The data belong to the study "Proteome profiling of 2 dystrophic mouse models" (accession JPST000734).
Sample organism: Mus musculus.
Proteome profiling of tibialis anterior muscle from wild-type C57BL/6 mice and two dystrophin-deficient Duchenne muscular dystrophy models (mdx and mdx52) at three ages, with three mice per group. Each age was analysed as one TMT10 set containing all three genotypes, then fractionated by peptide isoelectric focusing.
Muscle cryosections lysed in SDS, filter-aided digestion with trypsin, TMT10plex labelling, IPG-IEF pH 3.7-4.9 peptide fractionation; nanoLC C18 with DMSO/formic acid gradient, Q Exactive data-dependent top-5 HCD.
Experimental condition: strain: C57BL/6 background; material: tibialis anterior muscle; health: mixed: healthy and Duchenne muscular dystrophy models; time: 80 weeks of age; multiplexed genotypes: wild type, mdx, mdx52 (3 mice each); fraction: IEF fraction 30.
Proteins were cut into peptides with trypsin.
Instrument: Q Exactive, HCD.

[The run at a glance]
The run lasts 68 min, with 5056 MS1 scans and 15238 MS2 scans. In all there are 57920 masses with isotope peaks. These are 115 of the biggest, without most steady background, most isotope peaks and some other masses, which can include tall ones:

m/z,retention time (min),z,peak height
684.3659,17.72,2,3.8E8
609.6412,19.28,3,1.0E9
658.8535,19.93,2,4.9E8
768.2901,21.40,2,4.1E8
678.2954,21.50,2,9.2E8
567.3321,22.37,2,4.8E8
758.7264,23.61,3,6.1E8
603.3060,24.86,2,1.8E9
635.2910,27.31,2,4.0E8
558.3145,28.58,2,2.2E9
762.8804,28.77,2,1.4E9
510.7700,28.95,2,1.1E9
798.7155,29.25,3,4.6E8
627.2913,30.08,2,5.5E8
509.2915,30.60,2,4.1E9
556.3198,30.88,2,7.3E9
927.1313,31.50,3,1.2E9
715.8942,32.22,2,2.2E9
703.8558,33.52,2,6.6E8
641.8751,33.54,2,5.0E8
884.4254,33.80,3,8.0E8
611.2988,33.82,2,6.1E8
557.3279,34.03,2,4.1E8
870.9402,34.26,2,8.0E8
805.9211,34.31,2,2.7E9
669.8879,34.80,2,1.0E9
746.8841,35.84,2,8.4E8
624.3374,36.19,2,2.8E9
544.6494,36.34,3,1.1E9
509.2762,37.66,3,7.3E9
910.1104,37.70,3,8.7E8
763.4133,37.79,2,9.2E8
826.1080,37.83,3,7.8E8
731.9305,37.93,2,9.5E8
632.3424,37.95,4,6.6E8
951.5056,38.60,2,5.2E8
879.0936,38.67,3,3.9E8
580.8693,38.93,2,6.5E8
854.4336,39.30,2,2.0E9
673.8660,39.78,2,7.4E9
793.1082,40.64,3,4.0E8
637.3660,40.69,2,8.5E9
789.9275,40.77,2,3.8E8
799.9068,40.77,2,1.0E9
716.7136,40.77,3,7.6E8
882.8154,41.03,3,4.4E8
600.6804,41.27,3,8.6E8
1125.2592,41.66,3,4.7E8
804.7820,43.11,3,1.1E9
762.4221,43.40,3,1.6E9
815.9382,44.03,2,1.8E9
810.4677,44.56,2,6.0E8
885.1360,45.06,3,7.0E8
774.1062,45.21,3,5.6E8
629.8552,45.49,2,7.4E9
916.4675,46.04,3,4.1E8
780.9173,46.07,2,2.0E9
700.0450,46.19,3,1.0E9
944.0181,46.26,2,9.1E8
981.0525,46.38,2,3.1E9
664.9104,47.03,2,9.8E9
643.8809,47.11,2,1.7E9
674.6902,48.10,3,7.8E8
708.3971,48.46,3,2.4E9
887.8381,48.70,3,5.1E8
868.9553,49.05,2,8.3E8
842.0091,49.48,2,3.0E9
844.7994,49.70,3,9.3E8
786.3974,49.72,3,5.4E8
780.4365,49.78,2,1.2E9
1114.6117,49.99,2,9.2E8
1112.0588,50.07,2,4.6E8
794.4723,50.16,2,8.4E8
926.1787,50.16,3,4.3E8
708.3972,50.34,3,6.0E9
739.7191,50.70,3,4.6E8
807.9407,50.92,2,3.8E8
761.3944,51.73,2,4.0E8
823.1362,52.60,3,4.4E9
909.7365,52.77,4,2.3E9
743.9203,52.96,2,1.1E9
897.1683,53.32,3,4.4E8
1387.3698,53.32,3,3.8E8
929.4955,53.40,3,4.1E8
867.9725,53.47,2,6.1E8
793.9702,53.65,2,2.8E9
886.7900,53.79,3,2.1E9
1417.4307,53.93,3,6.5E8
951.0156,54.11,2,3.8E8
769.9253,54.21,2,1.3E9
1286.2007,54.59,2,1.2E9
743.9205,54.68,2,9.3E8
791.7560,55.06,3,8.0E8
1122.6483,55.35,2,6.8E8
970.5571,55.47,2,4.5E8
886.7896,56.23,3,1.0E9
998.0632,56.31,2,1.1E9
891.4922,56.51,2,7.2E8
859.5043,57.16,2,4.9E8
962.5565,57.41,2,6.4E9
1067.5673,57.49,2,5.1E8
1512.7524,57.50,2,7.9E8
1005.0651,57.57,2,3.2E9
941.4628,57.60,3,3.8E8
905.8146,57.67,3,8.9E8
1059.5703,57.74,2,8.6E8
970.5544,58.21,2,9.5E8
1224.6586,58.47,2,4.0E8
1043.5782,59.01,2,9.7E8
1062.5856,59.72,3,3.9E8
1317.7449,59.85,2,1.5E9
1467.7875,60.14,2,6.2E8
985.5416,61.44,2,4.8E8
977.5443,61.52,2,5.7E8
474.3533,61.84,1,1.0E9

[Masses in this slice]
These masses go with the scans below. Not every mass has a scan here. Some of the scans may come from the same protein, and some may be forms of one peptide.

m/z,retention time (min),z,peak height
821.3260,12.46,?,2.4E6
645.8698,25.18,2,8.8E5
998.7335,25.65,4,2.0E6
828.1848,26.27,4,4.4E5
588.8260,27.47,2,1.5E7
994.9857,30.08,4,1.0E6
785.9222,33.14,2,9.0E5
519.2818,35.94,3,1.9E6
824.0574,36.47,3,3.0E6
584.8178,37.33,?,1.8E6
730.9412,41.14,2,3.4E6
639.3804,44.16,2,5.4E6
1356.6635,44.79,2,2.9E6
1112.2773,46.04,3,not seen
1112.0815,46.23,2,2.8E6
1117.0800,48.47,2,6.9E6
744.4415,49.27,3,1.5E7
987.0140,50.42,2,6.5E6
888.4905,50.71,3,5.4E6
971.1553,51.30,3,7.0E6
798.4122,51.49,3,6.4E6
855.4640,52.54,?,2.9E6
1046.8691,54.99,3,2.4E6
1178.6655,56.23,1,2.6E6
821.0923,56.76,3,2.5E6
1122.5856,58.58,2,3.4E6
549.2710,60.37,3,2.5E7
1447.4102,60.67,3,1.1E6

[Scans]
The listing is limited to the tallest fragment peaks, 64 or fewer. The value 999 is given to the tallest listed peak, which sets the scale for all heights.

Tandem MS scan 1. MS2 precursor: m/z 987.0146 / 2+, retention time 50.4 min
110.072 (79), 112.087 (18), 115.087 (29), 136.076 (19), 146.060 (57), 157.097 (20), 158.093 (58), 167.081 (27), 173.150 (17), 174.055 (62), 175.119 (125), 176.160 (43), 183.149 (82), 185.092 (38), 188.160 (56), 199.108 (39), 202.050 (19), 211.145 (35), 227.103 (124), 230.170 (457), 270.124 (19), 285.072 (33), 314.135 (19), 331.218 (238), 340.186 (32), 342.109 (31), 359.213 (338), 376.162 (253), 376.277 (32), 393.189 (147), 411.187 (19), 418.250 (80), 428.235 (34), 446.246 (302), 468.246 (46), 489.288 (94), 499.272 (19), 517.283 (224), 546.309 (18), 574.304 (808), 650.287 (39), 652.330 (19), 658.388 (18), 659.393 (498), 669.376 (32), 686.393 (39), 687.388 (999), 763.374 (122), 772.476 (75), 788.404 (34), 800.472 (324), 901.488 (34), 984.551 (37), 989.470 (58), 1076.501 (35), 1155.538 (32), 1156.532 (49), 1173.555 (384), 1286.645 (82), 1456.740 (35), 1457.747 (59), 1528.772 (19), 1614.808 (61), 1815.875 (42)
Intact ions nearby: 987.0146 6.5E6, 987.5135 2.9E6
What each peak is: 112.09 is imm. R-NH3; 157.10 is int PS-CO; 158.09 is y1-NH3; 167.08 is int PS-H2O; 175.12 is y1; 183.15 is int IP-CO; 185.09 is int PS; 199.11 is int PE-CO; 211.15 is int IP; 227.10 is int PE; 230.17 is whole tag; 314.14 is int SPE; 331.22 is a1; 340.19 is int PEL; 359.21 is b1; 376.16 is y2-NH3; 393.19 is y2; 411.19 is int PSPE; 418.25 is a2; 428.24 is b2-H2O; 446.25 is b2; 468.25 is int PELQ; 489.29 is a3; 499.27 is b3-H2O; 517.28 is b3; 546.31 is a4; 574.30 is b4; 650.29 is y4; 652.33 is int PSPELQ; 659.39 is a5; 669.38 is b5-H2O; 687.39 is b5; 763.37 is y5; 772.48 is a6; 800.47 is b6; 984.55 is b8; 989.47 is y7; 1076.50 is y8; 1155.54 is y9-H2O; 1156.53 is y9-NH3; 1173.56 is y9; 1286.65 is y10; 1456.74 is y12; 1457.75 is y12 iso1; 1614.81 is y14
Best candidate: [+229.1629]-ESAGLIPSPELQEW[+31.9898]R 90%
From: 55 kDa erythrocyte membrane protein (Mpp1, P70290)

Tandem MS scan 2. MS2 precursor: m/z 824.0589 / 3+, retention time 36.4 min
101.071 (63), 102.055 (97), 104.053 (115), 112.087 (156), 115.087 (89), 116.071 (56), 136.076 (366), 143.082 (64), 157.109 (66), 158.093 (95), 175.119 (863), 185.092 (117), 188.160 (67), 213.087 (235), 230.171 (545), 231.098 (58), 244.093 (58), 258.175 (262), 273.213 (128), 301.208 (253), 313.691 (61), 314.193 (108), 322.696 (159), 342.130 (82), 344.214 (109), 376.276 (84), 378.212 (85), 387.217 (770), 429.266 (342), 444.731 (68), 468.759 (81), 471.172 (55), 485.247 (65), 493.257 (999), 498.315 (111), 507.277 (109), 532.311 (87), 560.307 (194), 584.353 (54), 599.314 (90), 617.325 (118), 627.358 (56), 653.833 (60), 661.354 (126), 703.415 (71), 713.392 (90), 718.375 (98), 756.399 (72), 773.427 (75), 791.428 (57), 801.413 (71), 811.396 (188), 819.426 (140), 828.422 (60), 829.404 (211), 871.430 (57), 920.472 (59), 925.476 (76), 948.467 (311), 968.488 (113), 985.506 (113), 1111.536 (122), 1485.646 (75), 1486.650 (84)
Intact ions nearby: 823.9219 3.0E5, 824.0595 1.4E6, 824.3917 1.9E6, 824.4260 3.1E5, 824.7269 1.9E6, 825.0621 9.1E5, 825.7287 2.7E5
What each peak is: 101.07 is imm. Q; 102.06 is imm. E; 104.05 is imm. M; 112.09 is imm. R-NH3; 136.08 is imm. Y; 157.11 is y1-H2O; 158.09 is y1-NH3; 175.12 is y1; 185.09 is int DP-CO; 213.09 is int DP; 230.17 is whole tag; 231.10 is int TE; 244.09 is int QD; 258.18 is y4++; 273.21 is a1; 301.21 is b1; 313.69 is y5-H2O++; 314.19 is y2-NH3; 322.70 is y5++; 342.13 is int PDE; 378.21 is y6-H2O++; 387.22 is y6++; 429.27 is b2; 444.73 is y7++; 471.17 is int PDEE; 493.26 is y8++; 498.32 is y4-NH3; 532.31 is a3; 560.31 is b3; 627.36 is y5-NH3; 661.35 is b4; 718.38 is b5; 756.40 is y6-NH3; 773.43 is y6; 791.43 is a6; 801.41 is b6-H2O; 819.43 is b6; 871.43 is y7-NH3; 920.47 is a7; 948.47 is b7; 968.49 is y8-NH3; 985.51 is y8; 1111.54 is b8; 1485.65 is b11; 1486.65 is b11 iso1
Best candidate: [+229.1629]-AQMTGTEYMQDPDEEALRR 99%
From: LIM domain-binding protein 3 (Ldb3, Q9JKS4)

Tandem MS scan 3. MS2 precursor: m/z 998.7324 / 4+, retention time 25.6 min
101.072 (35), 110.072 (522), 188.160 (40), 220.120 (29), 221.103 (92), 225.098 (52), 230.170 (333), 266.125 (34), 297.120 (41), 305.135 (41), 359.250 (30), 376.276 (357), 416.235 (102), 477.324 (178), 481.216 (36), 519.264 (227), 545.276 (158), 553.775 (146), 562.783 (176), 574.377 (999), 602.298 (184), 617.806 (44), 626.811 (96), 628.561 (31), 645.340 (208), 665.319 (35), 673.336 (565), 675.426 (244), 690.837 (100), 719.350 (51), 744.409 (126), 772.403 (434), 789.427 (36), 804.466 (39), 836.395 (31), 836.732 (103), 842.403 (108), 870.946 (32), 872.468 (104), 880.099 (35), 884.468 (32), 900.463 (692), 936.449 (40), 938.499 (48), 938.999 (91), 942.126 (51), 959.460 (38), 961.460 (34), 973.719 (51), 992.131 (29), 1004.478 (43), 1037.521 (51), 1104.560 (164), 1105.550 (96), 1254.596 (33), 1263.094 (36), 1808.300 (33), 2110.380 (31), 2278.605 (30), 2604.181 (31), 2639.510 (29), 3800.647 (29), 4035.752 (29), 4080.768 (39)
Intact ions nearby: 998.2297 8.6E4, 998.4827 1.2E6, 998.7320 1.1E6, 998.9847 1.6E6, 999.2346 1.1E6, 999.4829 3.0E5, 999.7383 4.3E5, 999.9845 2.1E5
What each peak is: 101.07 is imm. Q; 110.07 is imm. H; 225.10 is int HS; 230.17 is whole tag; 266.13 is int QH; 359.25 is y1-NH3; 376.28 is y1; 416.24 is b2; 477.32 is y2; 481.22 is int QHSQ; 519.26 is b8++; 545.28 is b3; 553.78 is b9-H2O++; 562.78 is b9++; 574.38 is y3; 602.30 is b4; 617.81 is b10-H2O++; 626.81 is b10++; 645.34 is a5; 673.34 is b5; 675.43 is y4; 690.84 is b11++; 719.35 is b12++; 744.41 is a6; 772.40 is b6; 804.47 is y5; 872.47 is a7; 900.46 is b7; 1037.52 is b8; 1104.56 is y8-CH4SO
Best candidate: [+229.1629]-GEEGAVQHSQQGQENQDK[+229.1629]DIADGC[+57.0215]M[+15.9949]ETPTK[+229.1629] with an M+1 precursor 70% or [+229.1629]-GEEGAVQHSQQGQEN[+0.9840]QDK[+229.1629]DIADGC[+57.0215]M[+15.9949]ETPTK[+229.1629] 20% or [+229.1629]-GEEGAVQHSQQGQENQ[+0.9840]DK[+229.1629]DIADGC[+57.0215]M[+15.9949]ETPTK[+229.1629] 5%
A deamidated peptide is hard to tell from a heavier isotope of the unmodified one.
From: AHNAK nucleoprotein 2 (Ahnak2, A0A7N9VR94)

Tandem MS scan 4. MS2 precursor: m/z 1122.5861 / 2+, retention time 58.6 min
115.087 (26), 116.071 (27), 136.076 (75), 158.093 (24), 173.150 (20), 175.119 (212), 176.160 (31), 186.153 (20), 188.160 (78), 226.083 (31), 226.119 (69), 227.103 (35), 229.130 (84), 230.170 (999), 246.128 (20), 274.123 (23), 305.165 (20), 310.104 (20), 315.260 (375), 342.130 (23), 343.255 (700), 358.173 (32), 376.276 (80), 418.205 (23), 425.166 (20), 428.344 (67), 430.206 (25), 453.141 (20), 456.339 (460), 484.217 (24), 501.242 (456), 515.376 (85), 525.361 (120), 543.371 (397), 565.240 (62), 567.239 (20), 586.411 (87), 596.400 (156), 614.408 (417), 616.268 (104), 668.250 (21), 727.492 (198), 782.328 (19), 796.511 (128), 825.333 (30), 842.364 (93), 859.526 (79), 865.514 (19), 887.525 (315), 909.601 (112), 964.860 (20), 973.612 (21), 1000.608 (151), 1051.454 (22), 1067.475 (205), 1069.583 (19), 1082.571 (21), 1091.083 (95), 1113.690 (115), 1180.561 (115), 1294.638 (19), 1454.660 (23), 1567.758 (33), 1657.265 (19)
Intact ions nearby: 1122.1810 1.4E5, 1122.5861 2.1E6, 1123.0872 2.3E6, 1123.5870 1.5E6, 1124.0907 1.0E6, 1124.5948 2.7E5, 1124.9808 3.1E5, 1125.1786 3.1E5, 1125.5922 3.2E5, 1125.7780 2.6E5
What each peak is: 158.09 is y1-NH3; 175.12 is y1; 226.12 is int PQ; 227.10 is int PE; 230.17 is whole tag; 246.13 is int LC[+57.0215]-CO; 274.12 is int LC[+57.0215]; 315.26 is a1; 342.13 is int PED; 343.26 is b1; 418.21 is y3; 428.34 is a2; 456.34 is b2; 501.24 is y4-CH4SO; 515.38 is a3; 525.36 is b3-H2O; 543.37 is b3; 565.24 is y4; 567.24 is int PQPED; 586.41 is a4; 596.40 is b4-H2O; 614.41 is b4; 616.27 is y5-CH4SO; 727.49 is b5; 842.36 is y7-CH4SO; 859.53 is a6; 887.53 is b6; 1000.61 is b7; 1067.48 is y9-CH4SO; 1113.69 is b8; 1180.56 is y10-CH4SO
Best candidate: [+229.1629]-LLSALC[+57.0215]ILPQPEDM[+15.9949]NER 99%
From: Protein diaphanous homolog 1 (Diaph1, O08808)

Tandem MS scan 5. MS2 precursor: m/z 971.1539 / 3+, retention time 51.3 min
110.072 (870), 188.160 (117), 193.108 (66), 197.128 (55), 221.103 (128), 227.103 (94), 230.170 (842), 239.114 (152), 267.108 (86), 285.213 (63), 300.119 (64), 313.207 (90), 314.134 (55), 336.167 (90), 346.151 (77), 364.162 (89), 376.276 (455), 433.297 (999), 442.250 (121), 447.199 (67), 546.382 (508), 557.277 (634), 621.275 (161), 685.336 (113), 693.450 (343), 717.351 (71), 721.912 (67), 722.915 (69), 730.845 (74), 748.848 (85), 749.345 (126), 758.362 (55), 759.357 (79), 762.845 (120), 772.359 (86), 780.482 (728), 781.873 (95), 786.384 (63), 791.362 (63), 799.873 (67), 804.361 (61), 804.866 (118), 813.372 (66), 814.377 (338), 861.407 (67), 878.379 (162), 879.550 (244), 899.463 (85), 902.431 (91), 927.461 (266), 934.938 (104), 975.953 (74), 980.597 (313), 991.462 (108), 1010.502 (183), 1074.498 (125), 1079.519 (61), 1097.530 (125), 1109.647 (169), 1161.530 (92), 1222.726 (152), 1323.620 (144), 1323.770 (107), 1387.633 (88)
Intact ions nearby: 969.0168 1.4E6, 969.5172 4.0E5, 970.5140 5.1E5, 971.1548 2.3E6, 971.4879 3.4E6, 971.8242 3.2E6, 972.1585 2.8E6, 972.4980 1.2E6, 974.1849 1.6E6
What each peak is: 110.07 is imm. H; 221.10 is int HT-H2O; 227.10 is int PE; 230.17 is whole tag; 239.11 is int HT; 267.11 is int EH; 314.13 is int SPE; 346.15 is int PEH-H2O; 364.16 is int PEH; 376.28 is y1; 433.30 is y2; 442.25 is b2-CH4SO; 546.38 is y3; 557.28 is b3-CH4SO; 621.28 is b3; 685.34 is b4-CH4SO; 693.45 is y4; 721.91 is y11-H2O++; 780.48 is y5; 814.38 is b5-CH4SO; 878.38 is b5; 879.55 is y6; 927.46 is b6-CH4SO; 980.60 is y7; 991.46 is b6; 1074.50 is b7-CH4SO; 1109.65 is y8; 1161.53 is b8-CH4SO; 1222.73 is y9; 1323.77 is y10; 1387.63 is b10-CH4SO
Best candidate: [+229.1629]-M[+15.9949]EDQELM[+15.9949]SPEHTLETVSFLGK[+229.1629] 99%
From: Nestin (Nes, Q6P5H2)

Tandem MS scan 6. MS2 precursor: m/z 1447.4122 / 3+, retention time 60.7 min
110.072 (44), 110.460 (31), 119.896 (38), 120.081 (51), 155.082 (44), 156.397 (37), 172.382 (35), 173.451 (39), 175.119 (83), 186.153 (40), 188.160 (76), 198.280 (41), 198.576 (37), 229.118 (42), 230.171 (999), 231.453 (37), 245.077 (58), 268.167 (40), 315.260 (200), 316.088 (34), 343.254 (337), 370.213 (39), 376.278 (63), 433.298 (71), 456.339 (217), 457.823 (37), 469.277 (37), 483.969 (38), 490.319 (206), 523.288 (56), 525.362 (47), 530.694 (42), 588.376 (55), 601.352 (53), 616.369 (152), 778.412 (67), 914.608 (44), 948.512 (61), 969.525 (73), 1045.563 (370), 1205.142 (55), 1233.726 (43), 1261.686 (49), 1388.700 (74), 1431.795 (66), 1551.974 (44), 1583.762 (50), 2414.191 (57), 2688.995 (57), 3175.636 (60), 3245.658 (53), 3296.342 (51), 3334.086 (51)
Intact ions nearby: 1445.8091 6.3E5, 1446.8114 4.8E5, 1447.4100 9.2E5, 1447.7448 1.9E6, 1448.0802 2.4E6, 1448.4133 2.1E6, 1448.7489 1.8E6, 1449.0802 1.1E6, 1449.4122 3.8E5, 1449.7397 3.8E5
What each peak is: 120.08 is imm. F; 155.08 is int PG; 229.12 is int DI; 230.17 is whole tag; 245.08 is int ED; 268.17 is int LPG; 315.26 is a1; 343.25 is b1; 376.28 is y1; 433.30 is y2; 456.34 is b2; 490.32 is y3; 523.29 is y8++; 588.38 is a3; 601.35 is y4-NH3; 616.37 is b3; 778.41 is y5; 948.51 is y7; 969.53 is b16++; 1045.56 is y8
Best candidate: [+229.1629]-ILC[+57.0215]PGGEGFRPNPITVILEDIDEC[+57.0215]QELPGLC[+57.0215]QGGK[+229.1629] 90%
From: Fibrillin-1 (Fbn1, Q61554)

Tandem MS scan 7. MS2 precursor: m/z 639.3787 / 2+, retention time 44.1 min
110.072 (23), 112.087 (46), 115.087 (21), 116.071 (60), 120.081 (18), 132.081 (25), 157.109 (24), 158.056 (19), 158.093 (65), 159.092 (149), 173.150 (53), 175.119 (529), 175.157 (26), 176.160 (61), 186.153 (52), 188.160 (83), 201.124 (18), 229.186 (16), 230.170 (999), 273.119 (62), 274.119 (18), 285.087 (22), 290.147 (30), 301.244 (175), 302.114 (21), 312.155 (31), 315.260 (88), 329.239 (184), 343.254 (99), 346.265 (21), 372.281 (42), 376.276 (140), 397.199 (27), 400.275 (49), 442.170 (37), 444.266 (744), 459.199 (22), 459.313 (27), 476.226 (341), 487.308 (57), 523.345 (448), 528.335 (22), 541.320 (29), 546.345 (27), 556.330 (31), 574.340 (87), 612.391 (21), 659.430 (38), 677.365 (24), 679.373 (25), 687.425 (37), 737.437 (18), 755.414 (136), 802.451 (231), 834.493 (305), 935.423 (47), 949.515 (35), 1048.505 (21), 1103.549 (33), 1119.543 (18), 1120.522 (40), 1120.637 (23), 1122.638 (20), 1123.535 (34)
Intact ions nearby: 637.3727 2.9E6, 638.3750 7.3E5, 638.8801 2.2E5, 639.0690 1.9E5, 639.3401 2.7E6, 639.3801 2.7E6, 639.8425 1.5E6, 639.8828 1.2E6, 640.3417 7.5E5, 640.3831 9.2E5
What each peak is: 120.08 is imm. F; 230.17 is whole tag; 301.24 is a1; 312.16 is int PAE[+14.0157]; 329.24 is b1; 376.28 is y1; 444.27 is b2; 523.35 is y2; 541.32 is b3; 737.44 is y4; 755.41 is b5; 834.49 is y5; 949.52 is y6
Best candidate: [+229.1629]-VDPAE[+14.0157]FK[+229.1629] 90%
From: Proline-rich protein 30 (Prr30, Q9D9B7)

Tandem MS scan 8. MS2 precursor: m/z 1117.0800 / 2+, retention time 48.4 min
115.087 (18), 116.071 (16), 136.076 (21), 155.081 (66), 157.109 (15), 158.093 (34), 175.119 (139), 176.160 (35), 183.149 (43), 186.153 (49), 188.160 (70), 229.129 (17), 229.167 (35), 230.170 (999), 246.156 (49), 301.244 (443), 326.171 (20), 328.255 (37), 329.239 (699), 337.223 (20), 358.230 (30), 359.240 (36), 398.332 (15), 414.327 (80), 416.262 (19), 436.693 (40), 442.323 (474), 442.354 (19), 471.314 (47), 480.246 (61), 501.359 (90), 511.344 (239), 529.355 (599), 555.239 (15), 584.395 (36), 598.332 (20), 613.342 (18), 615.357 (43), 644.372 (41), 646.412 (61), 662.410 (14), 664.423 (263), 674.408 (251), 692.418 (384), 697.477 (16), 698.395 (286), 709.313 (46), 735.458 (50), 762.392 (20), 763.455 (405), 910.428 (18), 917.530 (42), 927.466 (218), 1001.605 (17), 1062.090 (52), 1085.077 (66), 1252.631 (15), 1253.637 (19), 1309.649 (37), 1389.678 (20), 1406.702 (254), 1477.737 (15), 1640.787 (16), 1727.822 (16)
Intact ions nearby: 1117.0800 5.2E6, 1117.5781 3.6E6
What each peak is: 136.08 is imm. Y; 155.08 is int PG; 157.11 is y1-H2O; 158.09 is y1-NH3; 175.12 is y1; 229.13 is y2-NH3; 230.17 is whole tag; 246.16 is y2; 301.24 is a1; 326.17 is int PLD; 329.24 is b1; 359.24 is y3; 414.33 is a2; 442.32 is b2; 480.25 is int PGPLD; 501.36 is a3; 511.34 is b3-H2O; 529.36 is b3; 555.24 is int PLDND; 598.33 is y5-NH3; 615.36 is y5; 664.42 is a4; 674.41 is b4-H2O; 692.42 is b4; 698.40 is y6-CH4SO; 735.46 is a5; 762.39 is y6; 763.46 is b5; 917.53 is b7; 927.47 is y8-CH4SO; 1085.08 is p-CH4SO++; 1252.63 is y11-CH4SO; 1253.64 is y11-CH4SO iso1; 1309.65 is y12-CH4SO; 1406.70 is y13-CH4SO; 1477.74 is y14-CH4SO
Best candidate: [+229.1629]-VLSYAPGPLDNDM[+15.9949]QQLAR 99%
From: Sepiapterin reductase (Spr, Q64105)

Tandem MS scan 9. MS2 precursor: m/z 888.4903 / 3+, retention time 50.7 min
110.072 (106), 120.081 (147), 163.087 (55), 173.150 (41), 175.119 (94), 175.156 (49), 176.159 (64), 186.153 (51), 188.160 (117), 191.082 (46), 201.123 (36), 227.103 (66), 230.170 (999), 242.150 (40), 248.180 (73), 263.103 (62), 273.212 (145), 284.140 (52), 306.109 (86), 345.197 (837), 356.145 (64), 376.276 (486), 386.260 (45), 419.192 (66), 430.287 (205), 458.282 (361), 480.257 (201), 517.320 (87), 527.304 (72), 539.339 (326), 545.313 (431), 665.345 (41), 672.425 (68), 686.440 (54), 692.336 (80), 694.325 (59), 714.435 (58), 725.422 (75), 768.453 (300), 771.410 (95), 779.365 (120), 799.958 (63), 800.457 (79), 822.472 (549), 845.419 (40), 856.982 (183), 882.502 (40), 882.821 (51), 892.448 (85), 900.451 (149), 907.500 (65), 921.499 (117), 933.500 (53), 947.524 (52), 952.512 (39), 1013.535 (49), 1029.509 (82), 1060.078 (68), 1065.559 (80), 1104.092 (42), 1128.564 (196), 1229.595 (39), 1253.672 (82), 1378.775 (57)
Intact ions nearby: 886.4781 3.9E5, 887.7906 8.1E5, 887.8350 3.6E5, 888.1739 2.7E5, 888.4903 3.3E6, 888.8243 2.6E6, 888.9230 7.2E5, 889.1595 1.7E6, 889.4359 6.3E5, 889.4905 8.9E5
What each peak is: 201.12 is int IS; 227.10 is int PE; 230.17 is whole tag; 284.14 is int PW; 345.20 is b1; 356.15 is int PEE; 376.28 is y1; 430.29 is a2; 458.28 is b2; 517.32 is a3; 527.30 is b3-H2O; 539.34 is y2; 545.31 is b3; 714.44 is int LK[+229.1629]NE; 725.42 is y3; 768.45 is y8++; 771.41 is b5; 799.96 is b10++; 800.46 is b10++ iso1; 822.47 is y4; 856.98 is b11++; 882.50 is y10++; 882.82 is p-NH3+++; 900.45 is b6; 921.50 is b12++; 933.50 is y5-H2O; 1013.54 is b7; 1060.08 is y13++; 1065.56 is y6; 1128.56 is b8
Best candidate: [+229.1629]-DISPEEIDLK[+229.1629]NEPWYK[+229.1629] 99%
From: Sorbin and SH3 domain-containing protein 1 (Sorbs1, Q62417)

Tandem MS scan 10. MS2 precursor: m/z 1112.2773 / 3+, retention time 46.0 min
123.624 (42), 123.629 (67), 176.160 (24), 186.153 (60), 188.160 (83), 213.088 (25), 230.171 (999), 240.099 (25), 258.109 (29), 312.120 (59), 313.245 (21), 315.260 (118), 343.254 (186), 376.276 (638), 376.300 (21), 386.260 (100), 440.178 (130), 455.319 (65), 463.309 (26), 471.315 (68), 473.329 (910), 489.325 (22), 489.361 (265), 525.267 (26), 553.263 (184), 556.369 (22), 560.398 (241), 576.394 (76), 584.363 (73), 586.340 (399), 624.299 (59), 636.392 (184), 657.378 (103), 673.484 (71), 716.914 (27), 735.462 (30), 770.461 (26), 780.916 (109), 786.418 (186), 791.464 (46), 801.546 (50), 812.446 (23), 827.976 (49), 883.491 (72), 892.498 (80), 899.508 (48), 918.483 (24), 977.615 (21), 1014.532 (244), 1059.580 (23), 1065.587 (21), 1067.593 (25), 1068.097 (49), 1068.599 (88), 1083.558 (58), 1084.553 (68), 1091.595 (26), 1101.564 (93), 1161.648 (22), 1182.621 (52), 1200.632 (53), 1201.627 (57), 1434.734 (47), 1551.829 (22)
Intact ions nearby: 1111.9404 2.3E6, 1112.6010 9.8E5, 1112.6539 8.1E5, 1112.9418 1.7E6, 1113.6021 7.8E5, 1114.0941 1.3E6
What each peak is: 230.17 is whole tag; 315.26 is a1; 343.25 is b1; 376.28 is y1; 455.32 is y2-H2O; 471.32 is b2; 473.33 is y2; 584.36 is int PK[+229.1629]E; 586.34 is b3; 636.39 is y3; 657.38 is b4; 735.46 is y4; 786.42 is b5; 827.98 is b11++; 883.49 is b12-H2O++; 892.50 is b12++; 899.51 is b6; 1014.53 is b7; 1067.59 is y15++; 1068.10 is y15++ iso1; 1068.60 is y15++ iso2; 1083.56 is b8-H2O; 1084.55 is b8-H2O iso1; 1101.56 is b8; 1182.62 is b9-H2O; 1200.63 is b9; 1201.63 is b9 iso1
Best candidate: [+229.1629]-LQDAELDSVPK[+229.1629]EPSSTVNTEVYPK[+229.1629] with an M+1 precursor 98%
From: Synaptosomal-associated protein 29 (Snap29, Q9ERB0)

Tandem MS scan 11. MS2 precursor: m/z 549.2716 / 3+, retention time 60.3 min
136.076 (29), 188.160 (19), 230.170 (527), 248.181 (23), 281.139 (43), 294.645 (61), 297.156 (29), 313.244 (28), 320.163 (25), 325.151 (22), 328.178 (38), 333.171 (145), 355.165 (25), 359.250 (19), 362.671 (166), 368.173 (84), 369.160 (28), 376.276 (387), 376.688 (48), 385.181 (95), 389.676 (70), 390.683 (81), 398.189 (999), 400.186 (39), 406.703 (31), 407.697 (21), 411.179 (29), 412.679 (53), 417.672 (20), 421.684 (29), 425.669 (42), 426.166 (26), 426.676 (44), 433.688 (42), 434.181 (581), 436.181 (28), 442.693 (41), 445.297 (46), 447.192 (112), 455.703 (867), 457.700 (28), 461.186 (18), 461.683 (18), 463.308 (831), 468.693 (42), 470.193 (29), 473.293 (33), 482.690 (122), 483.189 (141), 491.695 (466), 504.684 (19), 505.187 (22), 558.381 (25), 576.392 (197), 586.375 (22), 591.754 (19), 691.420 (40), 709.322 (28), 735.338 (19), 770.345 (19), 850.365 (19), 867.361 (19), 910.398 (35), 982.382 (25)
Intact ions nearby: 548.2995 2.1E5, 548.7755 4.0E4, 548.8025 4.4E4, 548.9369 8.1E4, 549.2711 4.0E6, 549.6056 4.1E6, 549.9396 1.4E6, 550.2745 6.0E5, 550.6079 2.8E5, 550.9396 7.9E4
What each peak is: no ion series assigned
Best candidate: unidentified

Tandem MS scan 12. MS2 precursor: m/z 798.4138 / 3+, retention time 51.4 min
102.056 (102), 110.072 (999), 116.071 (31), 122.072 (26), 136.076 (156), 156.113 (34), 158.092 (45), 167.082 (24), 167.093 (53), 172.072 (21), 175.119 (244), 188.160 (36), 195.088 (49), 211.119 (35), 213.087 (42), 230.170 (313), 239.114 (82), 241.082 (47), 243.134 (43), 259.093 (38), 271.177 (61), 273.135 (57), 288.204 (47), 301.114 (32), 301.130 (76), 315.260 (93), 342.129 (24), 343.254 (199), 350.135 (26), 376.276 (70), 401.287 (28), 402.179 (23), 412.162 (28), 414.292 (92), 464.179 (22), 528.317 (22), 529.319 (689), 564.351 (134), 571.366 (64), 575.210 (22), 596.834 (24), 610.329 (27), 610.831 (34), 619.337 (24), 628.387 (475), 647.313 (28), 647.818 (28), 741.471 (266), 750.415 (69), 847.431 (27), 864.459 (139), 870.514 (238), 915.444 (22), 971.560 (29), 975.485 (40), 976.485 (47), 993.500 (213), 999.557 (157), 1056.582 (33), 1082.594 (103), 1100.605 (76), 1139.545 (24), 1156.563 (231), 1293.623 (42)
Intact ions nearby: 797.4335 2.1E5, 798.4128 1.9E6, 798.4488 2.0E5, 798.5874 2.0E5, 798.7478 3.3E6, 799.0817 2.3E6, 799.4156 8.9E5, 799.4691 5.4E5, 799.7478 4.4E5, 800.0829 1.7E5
What each peak is: 102.06 is imm. E; 110.07 is imm. H; 136.08 is imm. Y; 158.09 is y1-NH3; 172.07 is int NG; 175.12 is y1; 211.12 is int TH-CO; 230.17 is whole tag; 239.11 is int TH; 241.08 is int EE-H2O; 243.13 is int LE; 259.09 is int EE; 271.18 is y2-NH3; 273.14 is int HY-CO; 288.20 is y2; 301.11 is int ENG; 301.13 is int HY; 315.26 is a1; 343.25 is b1; 350.14 is int GEY; 401.29 is y3; 402.18 is int THY; 414.29 is b2; 464.18 is int YENG; 529.32 is b3; 564.35 is y4; 610.33 is b9-H2O++; 610.83 is b9-H2O++ iso1; 619.34 is b9++; 628.39 is b4; 647.31 is y10++; 647.82 is y10++ iso1; 741.47 is b5; 750.42 is y6; 847.43 is y7-NH3; 864.46 is y7; 870.51 is b6; 915.44 is b14++; 971.56 is a7; 975.49 is y8-H2O; 976.49 is y8-H2O iso1; 993.50 is y8; 999.56 is b7; 1082.59 is b8-H2O; 1100.61 is b8; 1139.55 is y9-NH3; 1156.56 is y9; 1293.62 is y10
Best candidate: [+229.1629]-LADVLEETHYENGEYIIR 99%
From: cGMP-dependent protein kinase 1 (Prkg1, P0C605)

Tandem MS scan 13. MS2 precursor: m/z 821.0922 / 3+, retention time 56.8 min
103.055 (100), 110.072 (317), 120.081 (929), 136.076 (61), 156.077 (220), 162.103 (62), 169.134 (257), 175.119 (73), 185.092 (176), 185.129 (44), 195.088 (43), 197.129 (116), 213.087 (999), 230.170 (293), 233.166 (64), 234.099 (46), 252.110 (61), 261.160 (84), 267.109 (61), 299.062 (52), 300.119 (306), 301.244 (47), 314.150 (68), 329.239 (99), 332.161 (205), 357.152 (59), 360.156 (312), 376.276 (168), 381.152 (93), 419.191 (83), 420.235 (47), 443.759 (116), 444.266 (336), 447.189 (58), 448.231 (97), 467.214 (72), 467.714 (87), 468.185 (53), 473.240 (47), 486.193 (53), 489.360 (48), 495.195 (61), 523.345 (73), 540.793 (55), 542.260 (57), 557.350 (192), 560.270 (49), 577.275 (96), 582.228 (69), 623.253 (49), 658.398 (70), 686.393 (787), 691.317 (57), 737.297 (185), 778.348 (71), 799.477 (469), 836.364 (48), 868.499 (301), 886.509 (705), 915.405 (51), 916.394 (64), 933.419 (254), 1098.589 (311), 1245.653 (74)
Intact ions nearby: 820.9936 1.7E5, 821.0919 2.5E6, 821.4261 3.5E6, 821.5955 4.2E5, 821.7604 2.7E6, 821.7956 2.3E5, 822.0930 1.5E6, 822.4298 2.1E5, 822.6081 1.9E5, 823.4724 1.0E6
What each peak is: 110.07 is imm. H; 120.08 is imm. F; 156.08 is y1; 169.13 is int VP-CO; 185.09 is int SP; 185.13 is int LA; 195.09 is int GH; 197.13 is int VP; 213.09 is int PD; 230.17 is whole tag; 233.17 is int FL-CO; 252.11 is int GGH; 261.16 is int FL; 267.11 is int HE; 300.12 is int SPD; 301.24 is a1; 329.24 is b1; 357.15 is y3; 360.16 is int PDF; 381.15 is int HEN; 444.27 is b2; 447.19 is int SPDF; 448.23 is int PVGGH; 467.21 is y9++; 468.19 is y4-H2O; 473.24 is int PDFL; 486.19 is y4; 557.35 is b3; 577.28 is int PVGGHE; 623.25 is y5; 658.40 is a4; 686.39 is b4; 737.30 is y7; 799.48 is b5; 836.36 is y8; 868.50 is b6-H2O; 886.51 is b6; 915.41 is y9-H2O; 916.39 is y9-NH3; 933.42 is y9; 1098.59 is b8; 1245.65 is b9
Best candidate: [+229.1629]-VDLEISPDFLAVPVGGHENSH 99%
From: Pregnancy zone protein (Pzp, Q61838)

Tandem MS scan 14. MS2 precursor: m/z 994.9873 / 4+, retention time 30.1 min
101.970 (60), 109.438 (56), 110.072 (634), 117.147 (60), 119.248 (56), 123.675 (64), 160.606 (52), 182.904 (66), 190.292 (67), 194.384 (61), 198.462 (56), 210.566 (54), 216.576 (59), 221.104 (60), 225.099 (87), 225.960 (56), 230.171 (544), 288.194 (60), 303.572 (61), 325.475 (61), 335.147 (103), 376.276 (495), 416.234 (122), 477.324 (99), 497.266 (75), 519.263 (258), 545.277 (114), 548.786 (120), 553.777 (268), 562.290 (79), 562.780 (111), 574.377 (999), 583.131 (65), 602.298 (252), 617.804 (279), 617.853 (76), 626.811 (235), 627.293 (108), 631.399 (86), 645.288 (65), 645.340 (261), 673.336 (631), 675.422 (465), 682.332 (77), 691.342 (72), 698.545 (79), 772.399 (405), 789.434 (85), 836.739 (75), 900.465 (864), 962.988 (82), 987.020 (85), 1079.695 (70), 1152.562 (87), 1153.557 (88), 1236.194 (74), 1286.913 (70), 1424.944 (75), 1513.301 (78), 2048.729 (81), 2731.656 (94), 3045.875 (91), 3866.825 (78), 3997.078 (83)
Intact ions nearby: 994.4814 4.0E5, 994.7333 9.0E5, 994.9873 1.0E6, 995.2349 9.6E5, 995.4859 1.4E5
What each peak is: 110.07 is imm. H; 225.10 is int HS; 230.17 is whole tag; 376.28 is y1; 416.23 is b2; 477.32 is y2; 519.26 is b8++; 545.28 is b3; 553.78 is b9-H2O++; 562.78 is b9++; 574.38 is y3; 602.30 is b4; 617.80 is b10-H2O++; 626.81 is b10++; 645.34 is a5; 673.34 is b5; 675.42 is y4; 682.33 is b11-NH3++; 772.40 is b6; 900.47 is b7; 1152.56 is y8; 1153.56 is y8 iso1
Best candidate: [+229.1629]-GEEGAVQHSQQGQENQDK[+229.1629]DIADGC[+57.0215]METPTK[+229.1629] with an M+2 precursor 85%
From: AHNAK nucleoprotein 2 (Ahnak2, A0A7N9VR94)

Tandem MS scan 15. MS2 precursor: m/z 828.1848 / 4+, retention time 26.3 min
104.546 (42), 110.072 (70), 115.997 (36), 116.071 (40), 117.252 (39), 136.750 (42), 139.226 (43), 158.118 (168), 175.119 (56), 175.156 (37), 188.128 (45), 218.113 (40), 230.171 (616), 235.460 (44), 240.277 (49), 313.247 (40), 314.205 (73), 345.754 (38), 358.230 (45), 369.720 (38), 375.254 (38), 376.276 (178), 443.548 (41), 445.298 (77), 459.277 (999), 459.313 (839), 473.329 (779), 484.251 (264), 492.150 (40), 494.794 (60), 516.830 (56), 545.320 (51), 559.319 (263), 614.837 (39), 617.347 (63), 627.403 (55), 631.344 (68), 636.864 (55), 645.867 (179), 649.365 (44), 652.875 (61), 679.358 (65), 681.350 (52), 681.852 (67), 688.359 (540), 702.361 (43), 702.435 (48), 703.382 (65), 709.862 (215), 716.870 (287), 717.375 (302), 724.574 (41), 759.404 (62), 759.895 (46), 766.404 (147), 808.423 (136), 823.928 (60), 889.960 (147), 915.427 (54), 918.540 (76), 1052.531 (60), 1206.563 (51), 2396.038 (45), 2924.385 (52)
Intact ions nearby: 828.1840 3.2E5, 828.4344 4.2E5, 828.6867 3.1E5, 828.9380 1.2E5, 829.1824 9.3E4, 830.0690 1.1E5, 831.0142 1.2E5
What each peak is: 230.17 is whole tag; 358.23 is b1; 376.28 is y1; 445.30 is int K[+229.1629]S; 459.28 is b4++; 459.31 is y4++; 473.33 is y2; 494.79 is b5++; 516.83 is y5++; 559.32 is b6++; 636.86 is y7-H2O++; 645.87 is y7++; 679.36 is b8-H2O++; 688.36 is b8++; 703.38 is y8++; 716.87 is b9++; 717.38 is b9++ iso1; 766.40 is b10++; 823.93 is p-NH3++++; 889.96 is y12++
Best candidate: [+229.1629]-QK[+229.1629]SDAEE[+14.0157]DGVTGSQDEEDSK[+229.1629]PK[+229.1629] 60% or [+229.1629]-QK[+229.1629]SDAEED[+14.0157]GVTGSQDEEDSK[+229.1629]PK[+229.1629] 20% or [+229.1629]-QK[+229.1629]SDAE[+14.0157]EDGVTGSQDEEDSK[+229.1629]PK[+229.1629] 5%
The doubt is over which residue is modified.
From: Calnexin (Canx, P35564)

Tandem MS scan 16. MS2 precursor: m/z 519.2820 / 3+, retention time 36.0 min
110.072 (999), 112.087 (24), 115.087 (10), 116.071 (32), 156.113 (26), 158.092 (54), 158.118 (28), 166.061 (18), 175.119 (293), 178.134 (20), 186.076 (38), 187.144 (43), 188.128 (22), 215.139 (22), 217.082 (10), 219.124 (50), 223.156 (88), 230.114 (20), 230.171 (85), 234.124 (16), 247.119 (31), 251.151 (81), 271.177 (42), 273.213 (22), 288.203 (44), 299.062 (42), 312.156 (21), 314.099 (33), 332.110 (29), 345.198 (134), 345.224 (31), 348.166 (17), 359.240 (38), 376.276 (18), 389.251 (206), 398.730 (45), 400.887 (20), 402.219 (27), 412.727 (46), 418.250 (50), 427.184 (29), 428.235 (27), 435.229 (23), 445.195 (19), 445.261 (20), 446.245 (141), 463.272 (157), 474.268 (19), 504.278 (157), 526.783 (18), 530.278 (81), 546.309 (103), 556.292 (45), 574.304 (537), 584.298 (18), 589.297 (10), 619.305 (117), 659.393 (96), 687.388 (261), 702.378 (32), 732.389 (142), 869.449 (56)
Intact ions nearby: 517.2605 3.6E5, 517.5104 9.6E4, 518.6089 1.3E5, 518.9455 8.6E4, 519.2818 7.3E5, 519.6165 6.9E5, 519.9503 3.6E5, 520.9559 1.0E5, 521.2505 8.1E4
What each peak is: 110.07 is imm. H; 112.09 is imm. R-NH3; 158.09 is y1-NH3; 175.12 is y1; 187.14 is int TL-CO; 215.14 is int TL; 217.08 is int DT; 223.16 is int LH-CO; 230.11 is int TQ; 230.17 is whole tag; 251.15 is int LH; 271.18 is y2-NH3; 288.20 is y2; 314.10 is int DDT-H2O; 332.11 is int DDT; 345.20 is b1; 389.25 is y3; 412.73 is b5++; 418.25 is a2; 428.24 is b2-H2O; 435.23 is y7++; 445.20 is int LDDT; 446.25 is b2; 504.28 is y4; 526.78 is b7++; 546.31 is a3; 556.29 is b3-H2O; 574.30 is b3; 584.30 is b8++; 619.31 is y5; 659.39 is a4; 687.39 is b4; 732.39 is y6; 869.45 is y7
Best candidate: [+229.1629]-DTQLHLDDTLR 75%

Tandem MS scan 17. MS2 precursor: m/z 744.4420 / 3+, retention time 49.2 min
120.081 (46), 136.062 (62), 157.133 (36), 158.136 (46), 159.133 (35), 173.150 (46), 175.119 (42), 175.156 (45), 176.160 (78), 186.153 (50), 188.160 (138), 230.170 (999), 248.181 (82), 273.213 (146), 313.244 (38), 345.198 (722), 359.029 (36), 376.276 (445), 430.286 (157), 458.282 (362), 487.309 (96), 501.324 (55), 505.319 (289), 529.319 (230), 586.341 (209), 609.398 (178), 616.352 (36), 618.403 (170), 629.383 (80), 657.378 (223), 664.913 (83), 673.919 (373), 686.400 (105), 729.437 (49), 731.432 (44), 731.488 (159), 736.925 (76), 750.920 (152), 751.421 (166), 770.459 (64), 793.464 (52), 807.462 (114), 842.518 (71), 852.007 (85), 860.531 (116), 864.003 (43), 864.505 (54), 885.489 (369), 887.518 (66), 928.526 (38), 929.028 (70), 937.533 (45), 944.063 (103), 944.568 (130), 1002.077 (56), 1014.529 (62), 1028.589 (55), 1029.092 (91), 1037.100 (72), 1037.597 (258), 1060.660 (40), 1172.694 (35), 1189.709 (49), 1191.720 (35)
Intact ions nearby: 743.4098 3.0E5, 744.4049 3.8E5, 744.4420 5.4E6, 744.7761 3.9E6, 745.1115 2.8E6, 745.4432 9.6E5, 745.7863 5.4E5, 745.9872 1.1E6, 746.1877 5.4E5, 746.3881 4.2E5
What each peak is: 230.17 is whole tag; 345.20 is b1; 376.28 is y1; 430.29 is a2; 458.28 is b2; 487.31 is y2-H2O; 501.32 is a3; 505.32 is y2; 529.32 is b3; 586.34 is b4; 609.40 is y6++; 616.35 is int EK[+229.1629]E; 618.40 is y3; 629.38 is a5; 657.38 is b5; 664.91 is y7-H2O++; 673.92 is y7++; 686.40 is b9++; 729.44 is int EK[+229.1629]EL; 731.43 is y8++; 731.49 is y4; 750.92 is b10++; 751.42 is b10++ iso1; 770.46 is b6; 807.46 is b11++; 842.52 is y5-H2O; 852.01 is y11++; 860.53 is y5; 864.00 is b12++; 864.51 is b12++ iso1; 885.49 is b7; 887.52 is y12++; 928.53 is b13++; 929.03 is b13++ iso1; 944.06 is y13++; 944.57 is y13++ iso1; 1014.53 is b8
Best candidate: [+229.1629]-DLAGALDEK[+229.1629]ELIEK[+229.1629] 99%
From: ADP-ribosylation factor-like protein 8A (Arl8a, Q8VEH3)

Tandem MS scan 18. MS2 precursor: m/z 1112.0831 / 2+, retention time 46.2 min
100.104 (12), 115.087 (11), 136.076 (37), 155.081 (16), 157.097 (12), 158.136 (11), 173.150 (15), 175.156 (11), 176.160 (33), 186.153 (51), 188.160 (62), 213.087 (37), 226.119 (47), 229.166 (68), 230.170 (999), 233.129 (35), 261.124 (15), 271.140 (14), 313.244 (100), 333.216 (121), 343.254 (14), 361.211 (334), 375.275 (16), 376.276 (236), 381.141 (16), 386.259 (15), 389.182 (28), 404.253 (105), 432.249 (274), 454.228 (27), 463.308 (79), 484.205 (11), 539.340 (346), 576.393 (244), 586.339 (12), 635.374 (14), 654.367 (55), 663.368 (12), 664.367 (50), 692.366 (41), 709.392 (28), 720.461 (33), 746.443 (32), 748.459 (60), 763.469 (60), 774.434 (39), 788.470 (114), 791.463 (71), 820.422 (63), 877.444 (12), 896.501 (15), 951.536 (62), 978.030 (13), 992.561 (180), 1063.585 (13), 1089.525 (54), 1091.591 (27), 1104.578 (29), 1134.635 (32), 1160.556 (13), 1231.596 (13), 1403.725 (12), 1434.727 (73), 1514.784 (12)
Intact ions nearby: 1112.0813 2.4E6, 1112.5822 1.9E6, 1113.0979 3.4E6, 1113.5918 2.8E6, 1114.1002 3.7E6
What each peak is: 136.08 is imm. Y; 155.08 is int GP; 213.09 is int PD; 226.12 is int APG; 230.17 is whole tag; 233.13 is int PY-CO; 261.12 is int PY; 333.22 is a1; 361.21 is b1; 376.28 is y1; 389.18 is int PYQ; 404.25 is a2; 432.25 is b2; 454.23 is int PGALD; 539.34 is y2; 654.37 is y3; 664.37 is a4; 692.37 is b4; 820.42 is b5; 877.44 is b6; 992.56 is y7; 1089.53 is b8; 1134.64 is y9; 1160.56 is b9; 1231.60 is b10; 1403.73 is y12
Best candidate: [+229.1629]-MAPYQGPDAAPGALDYK[+229.1629] 99%
From: Alpha-actinin-4 (Actn4, P57780)

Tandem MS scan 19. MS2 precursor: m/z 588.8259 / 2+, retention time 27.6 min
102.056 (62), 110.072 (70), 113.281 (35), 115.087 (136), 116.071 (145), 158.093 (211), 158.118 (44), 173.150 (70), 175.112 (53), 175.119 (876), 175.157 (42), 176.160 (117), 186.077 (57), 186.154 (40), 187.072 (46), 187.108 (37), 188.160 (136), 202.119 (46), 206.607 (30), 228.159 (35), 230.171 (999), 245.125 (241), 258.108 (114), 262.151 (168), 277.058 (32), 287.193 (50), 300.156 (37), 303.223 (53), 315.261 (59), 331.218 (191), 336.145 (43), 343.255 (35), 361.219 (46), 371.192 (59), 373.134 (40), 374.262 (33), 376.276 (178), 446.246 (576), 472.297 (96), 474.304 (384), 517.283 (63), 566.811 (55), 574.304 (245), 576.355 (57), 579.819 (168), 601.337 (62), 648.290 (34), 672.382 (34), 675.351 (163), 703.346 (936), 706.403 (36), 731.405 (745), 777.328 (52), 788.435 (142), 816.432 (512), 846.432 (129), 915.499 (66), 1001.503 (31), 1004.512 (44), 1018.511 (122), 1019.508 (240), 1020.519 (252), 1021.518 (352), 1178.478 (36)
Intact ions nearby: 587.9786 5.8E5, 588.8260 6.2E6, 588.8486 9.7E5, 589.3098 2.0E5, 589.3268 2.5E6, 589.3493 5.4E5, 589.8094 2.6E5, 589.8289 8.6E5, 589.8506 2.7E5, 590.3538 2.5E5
What each peak is: 102.06 is imm. E; 158.09 is y1-NH3; 175.12 is y1; 187.07 is int DA; 187.11 is int VS; 230.17 is whole tag; 245.13 is y2-NH3; 258.11 is int AGE; 262.15 is y2; 300.16 is int GEL; 303.22 is a1; 331.22 is b1; 361.22 is y3; 371.19 is int AGEL; 373.13 is int DAGE; 446.25 is b2; 474.30 is y4; 517.28 is b3; 574.30 is b4; 579.82 is p-H2O++; 675.35 is a5; 703.35 is b5; 731.41 is y7; 788.44 is a6; 816.43 is b6; 846.43 is y8; 915.50 is b7
Best candidate: [+229.1629]-TDAGELVSR 99%
From: Calcium uptake protein 3, mitochondrial (Micu3, Q9CTY5)

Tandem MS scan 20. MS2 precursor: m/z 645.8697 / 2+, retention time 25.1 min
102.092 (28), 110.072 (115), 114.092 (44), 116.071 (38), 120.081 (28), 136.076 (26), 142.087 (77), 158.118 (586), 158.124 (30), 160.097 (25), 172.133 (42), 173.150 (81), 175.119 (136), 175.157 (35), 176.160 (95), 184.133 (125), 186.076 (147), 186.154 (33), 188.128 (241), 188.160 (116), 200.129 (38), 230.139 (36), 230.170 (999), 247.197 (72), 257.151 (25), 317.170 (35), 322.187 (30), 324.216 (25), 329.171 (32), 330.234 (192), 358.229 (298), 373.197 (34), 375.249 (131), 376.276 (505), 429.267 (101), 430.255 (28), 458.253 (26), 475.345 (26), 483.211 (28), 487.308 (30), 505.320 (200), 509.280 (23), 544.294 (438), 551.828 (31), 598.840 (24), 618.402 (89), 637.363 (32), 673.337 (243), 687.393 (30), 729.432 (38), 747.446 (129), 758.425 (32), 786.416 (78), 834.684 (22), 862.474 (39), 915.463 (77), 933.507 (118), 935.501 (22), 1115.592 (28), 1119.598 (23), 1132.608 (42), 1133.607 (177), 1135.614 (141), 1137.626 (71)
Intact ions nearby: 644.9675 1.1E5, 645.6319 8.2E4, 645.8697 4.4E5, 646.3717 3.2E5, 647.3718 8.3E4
What each peak is: 230.17 is whole tag; 330.23 is a1; 358.23 is b1; 376.28 is y1; 429.27 is b2; 458.25 is y6-H2O++; 487.31 is y2-H2O; 505.32 is y2; 544.29 is b3; 618.40 is y3; 637.36 is p-NH3++; 673.34 is b4; 729.43 is y4-H2O; 747.45 is y4; 758.43 is a5; 786.42 is b5; 862.47 is y5; 915.46 is b6; 933.51 is y6
Best candidate: [+229.1629]-QADEIEK[+229.1629] 99%
From: Actin-related protein 2/3 complex subunit 4 (Arpc4, P59999)

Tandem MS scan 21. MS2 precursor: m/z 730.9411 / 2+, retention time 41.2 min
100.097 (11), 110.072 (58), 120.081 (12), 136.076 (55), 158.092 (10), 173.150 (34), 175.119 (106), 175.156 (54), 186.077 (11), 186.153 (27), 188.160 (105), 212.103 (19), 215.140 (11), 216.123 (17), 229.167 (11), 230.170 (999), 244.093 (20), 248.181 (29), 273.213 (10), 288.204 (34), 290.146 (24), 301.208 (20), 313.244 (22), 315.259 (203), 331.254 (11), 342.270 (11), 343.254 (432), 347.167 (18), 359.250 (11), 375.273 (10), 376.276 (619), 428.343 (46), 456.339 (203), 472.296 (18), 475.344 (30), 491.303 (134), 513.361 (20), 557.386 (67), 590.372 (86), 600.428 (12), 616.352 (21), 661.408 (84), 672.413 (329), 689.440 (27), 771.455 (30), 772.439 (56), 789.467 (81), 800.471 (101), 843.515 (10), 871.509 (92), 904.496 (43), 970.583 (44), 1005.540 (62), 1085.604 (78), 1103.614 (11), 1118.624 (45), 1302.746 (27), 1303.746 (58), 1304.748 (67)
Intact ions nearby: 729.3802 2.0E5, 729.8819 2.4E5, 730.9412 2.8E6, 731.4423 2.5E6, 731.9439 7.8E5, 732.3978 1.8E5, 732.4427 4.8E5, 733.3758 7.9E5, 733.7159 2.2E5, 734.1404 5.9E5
What each peak is: 215.14 is int LT; 230.17 is whole tag; 244.09 is int DQ; 315.26 is a1; 343.25 is b1; 359.25 is y1-NH3; 376.28 is y1; 428.34 is a2; 456.34 is b2; 491.30 is y2; 557.39 is b3; 590.37 is y3; 661.41 is y4; 672.41 is b4; 771.46 is y5-H2O; 772.44 is y5-NH3; 789.47 is y5; 800.47 is b5; 843.52 is a6; 871.51 is b6; 904.50 is y6; 970.58 is b7; 1005.54 is y7; 1085.60 is b8; 1118.62 is y8
Best candidate: [+229.1629]-LLTDQAVDK[+229.1629] 99%
From: Pregnancy zone protein (Pzp, Q61838)

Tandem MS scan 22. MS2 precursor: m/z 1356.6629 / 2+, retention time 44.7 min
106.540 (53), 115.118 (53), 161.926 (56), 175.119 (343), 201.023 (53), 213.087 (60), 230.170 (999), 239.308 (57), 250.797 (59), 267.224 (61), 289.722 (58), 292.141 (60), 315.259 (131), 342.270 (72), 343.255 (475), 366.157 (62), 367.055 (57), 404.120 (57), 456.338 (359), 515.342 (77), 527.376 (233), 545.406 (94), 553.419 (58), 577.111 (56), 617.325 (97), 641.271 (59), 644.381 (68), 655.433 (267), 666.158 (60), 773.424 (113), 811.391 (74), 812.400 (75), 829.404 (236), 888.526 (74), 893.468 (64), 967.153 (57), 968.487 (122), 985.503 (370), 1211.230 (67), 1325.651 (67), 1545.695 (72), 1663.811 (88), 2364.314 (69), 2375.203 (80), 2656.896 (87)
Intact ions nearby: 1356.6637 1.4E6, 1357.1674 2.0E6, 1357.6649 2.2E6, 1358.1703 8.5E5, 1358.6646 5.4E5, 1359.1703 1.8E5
What each peak is: 175.12 is y1; 213.09 is int DP; 230.17 is whole tag; 315.26 is a1; 343.26 is b1; 456.34 is b2; 515.34 is y4; 527.38 is b3; 644.38 is y5; 655.43 is b4; 773.42 is y6; 968.49 is y8-NH3; 985.50 is y8; 1663.81 is b13-CH4SO
Best candidate: [+229.1629]-ILAQMTGTEYM[+15.9949]QDPDEEALRR 45% or [+229.1629]-ILAQM[+15.9949]TGTEYMQDPDEEALRR 40%
The doubt is over which residue is modified.
From: LIM domain-binding protein 3 (Ldb3, Q9JKS4)

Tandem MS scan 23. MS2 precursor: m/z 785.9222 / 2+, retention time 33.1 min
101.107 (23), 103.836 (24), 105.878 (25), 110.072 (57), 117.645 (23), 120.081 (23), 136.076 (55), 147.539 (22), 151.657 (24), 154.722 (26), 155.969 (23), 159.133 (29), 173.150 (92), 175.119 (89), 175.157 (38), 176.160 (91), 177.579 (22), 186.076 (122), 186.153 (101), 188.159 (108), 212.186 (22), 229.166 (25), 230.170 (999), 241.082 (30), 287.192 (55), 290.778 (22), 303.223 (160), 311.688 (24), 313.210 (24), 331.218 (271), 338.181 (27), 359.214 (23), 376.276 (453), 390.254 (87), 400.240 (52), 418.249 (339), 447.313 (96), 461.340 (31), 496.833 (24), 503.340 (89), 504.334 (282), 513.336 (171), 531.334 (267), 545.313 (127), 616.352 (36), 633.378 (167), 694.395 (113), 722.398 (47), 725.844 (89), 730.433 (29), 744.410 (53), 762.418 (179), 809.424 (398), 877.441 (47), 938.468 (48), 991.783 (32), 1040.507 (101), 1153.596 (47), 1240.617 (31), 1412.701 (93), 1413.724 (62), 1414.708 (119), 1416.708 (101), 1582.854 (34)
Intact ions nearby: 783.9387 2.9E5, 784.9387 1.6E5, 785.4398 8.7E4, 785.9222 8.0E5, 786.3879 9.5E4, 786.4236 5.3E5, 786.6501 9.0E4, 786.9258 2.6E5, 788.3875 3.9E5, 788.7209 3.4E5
What each peak is: 136.08 is imm. Y; 230.17 is whole tag; 303.22 is a1; 331.22 is b1; 376.28 is y1; 390.25 is a2; 400.24 is b2-H2O; 418.25 is b2; 447.31 is y2; 503.34 is a3; 504.33 is y3; 531.33 is b3; 616.35 is y4-NH3; 633.38 is y4; 694.40 is b4; 744.41 is y5-H2O; 762.42 is y5; 809.42 is b5; 877.44 is y6; 938.47 is b6; 1040.51 is y7; 1153.60 is y8; 1240.62 is y9
Best candidate: [+229.1629]-TSLYDEEGAK[+229.1629] 99%
From: Phosphoglycerate kinase 1 (Pgk1, P09411)

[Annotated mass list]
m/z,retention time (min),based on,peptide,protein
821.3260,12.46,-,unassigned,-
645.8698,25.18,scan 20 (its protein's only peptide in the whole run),[+229.1629]-QADEIEK[+229.1629],Arpc4 (rests on one peptide)
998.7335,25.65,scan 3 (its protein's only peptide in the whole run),[+229.1629]-GEEGAVQHSQQGQENQDK[+229.1629]DIADGC[+57.0215]M[+15.9949]ETPTK[+229.1629] with an M+1 precursor (uncertain),Ahnak2 (rests on one peptide)
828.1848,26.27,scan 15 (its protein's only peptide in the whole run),[+229.1629]-QK[+229.1629]SDAEE[+14.0157]DGVTGSQDEEDSK[+229.1629]PK[+229.1629] (site uncertain),Canx (rests on one peptide)
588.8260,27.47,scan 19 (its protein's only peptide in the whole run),[+229.1629]-TDAGELVSR,Micu3 (rests on one peptide)
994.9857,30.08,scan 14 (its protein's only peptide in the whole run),[+229.1629]-GEEGAVQHSQQGQENQDK[+229.1629]DIADGC[+57.0215]METPTK[+229.1629] with an M+2 precursor,Ahnak2 (rests on one peptide)
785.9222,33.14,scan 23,[+229.1629]-TSLYDEEGAK[+229.1629],Pgk1
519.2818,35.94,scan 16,[+229.1629]-DTQLHLDDTLR (uncertain),-
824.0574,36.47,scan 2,[+229.1629]-AQMTGTEYMQDPDEEALRR,Ldb3
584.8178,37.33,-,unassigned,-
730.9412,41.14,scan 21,[+229.1629]-LLTDQAVDK[+229.1629],Pzp
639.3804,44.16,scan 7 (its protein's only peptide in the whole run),[+229.1629]-VDPAE[+14.0157]FK[+229.1629],Prr30 (rests on one peptide)
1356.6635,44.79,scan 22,[+229.1629]-ILAQMTGTEYM[+15.9949]QDPDEEALRR (site uncertain),Ldb3
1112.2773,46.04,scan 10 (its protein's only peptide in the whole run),[+229.1629]-LQDAELDSVPK[+229.1629]EPSSTVNTEVYPK[+229.1629] with an M+1 precursor,Snap29 (rests on one peptide)
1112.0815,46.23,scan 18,[+229.1629]-MAPYQGPDAAPGALDYK[+229.1629],Actn4
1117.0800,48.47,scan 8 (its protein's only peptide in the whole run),[+229.1629]-VLSYAPGPLDNDM[+15.9949]QQLAR,Spr (rests on one peptide)
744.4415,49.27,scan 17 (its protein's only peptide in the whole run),[+229.1629]-DLAGALDEK[+229.1629]ELIEK[+229.1629],Arl8a (rests on one peptide)
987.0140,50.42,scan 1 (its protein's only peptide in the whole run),[+229.1629]-ESAGLIPSPELQEW[+31.9898]R,Mpp1 (rests on one peptide)
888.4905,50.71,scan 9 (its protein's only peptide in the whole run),[+229.1629]-DISPEEIDLK[+229.1629]NEPWYK[+229.1629],Sorbs1 (rests on one peptide)
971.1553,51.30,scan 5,[+229.1629]-M[+15.9949]EDQELM[+15.9949]SPEHTLETVSFLGK[+229.1629],Nes
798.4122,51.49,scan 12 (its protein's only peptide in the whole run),[+229.1629]-LADVLEETHYENGEYIIR,Prkg1 (rests on one peptide)
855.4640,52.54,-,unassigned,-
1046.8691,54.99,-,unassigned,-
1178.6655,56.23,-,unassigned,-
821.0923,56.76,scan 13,[+229.1629]-VDLEISPDFLAVPVGGHENSH,Pzp
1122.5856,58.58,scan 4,[+229.1629]-LLSALC[+57.0215]ILPQPEDM[+15.9949]NER,Diaph1
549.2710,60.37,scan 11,unassigned,-
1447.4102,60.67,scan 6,[+229.1629]-ILC[+57.0215]PGGEGFRPNPITVILEDIDEC[+57.0215]QELPGLC[+57.0215]QGGK[+229.1629],Fbn1

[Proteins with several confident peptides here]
- Scans 2 and 22: 2 peptides of LIM domain-binding protein 3 (Ldb3, Q9JKS4). These scans cover residues 274-294 of its 723 residues.
- Scans 13 and 21: 2 peptides of Pregnancy zone protein (Pzp, Q61838). These scans cover residues 73-81 and 838-858 of its 1495 residues.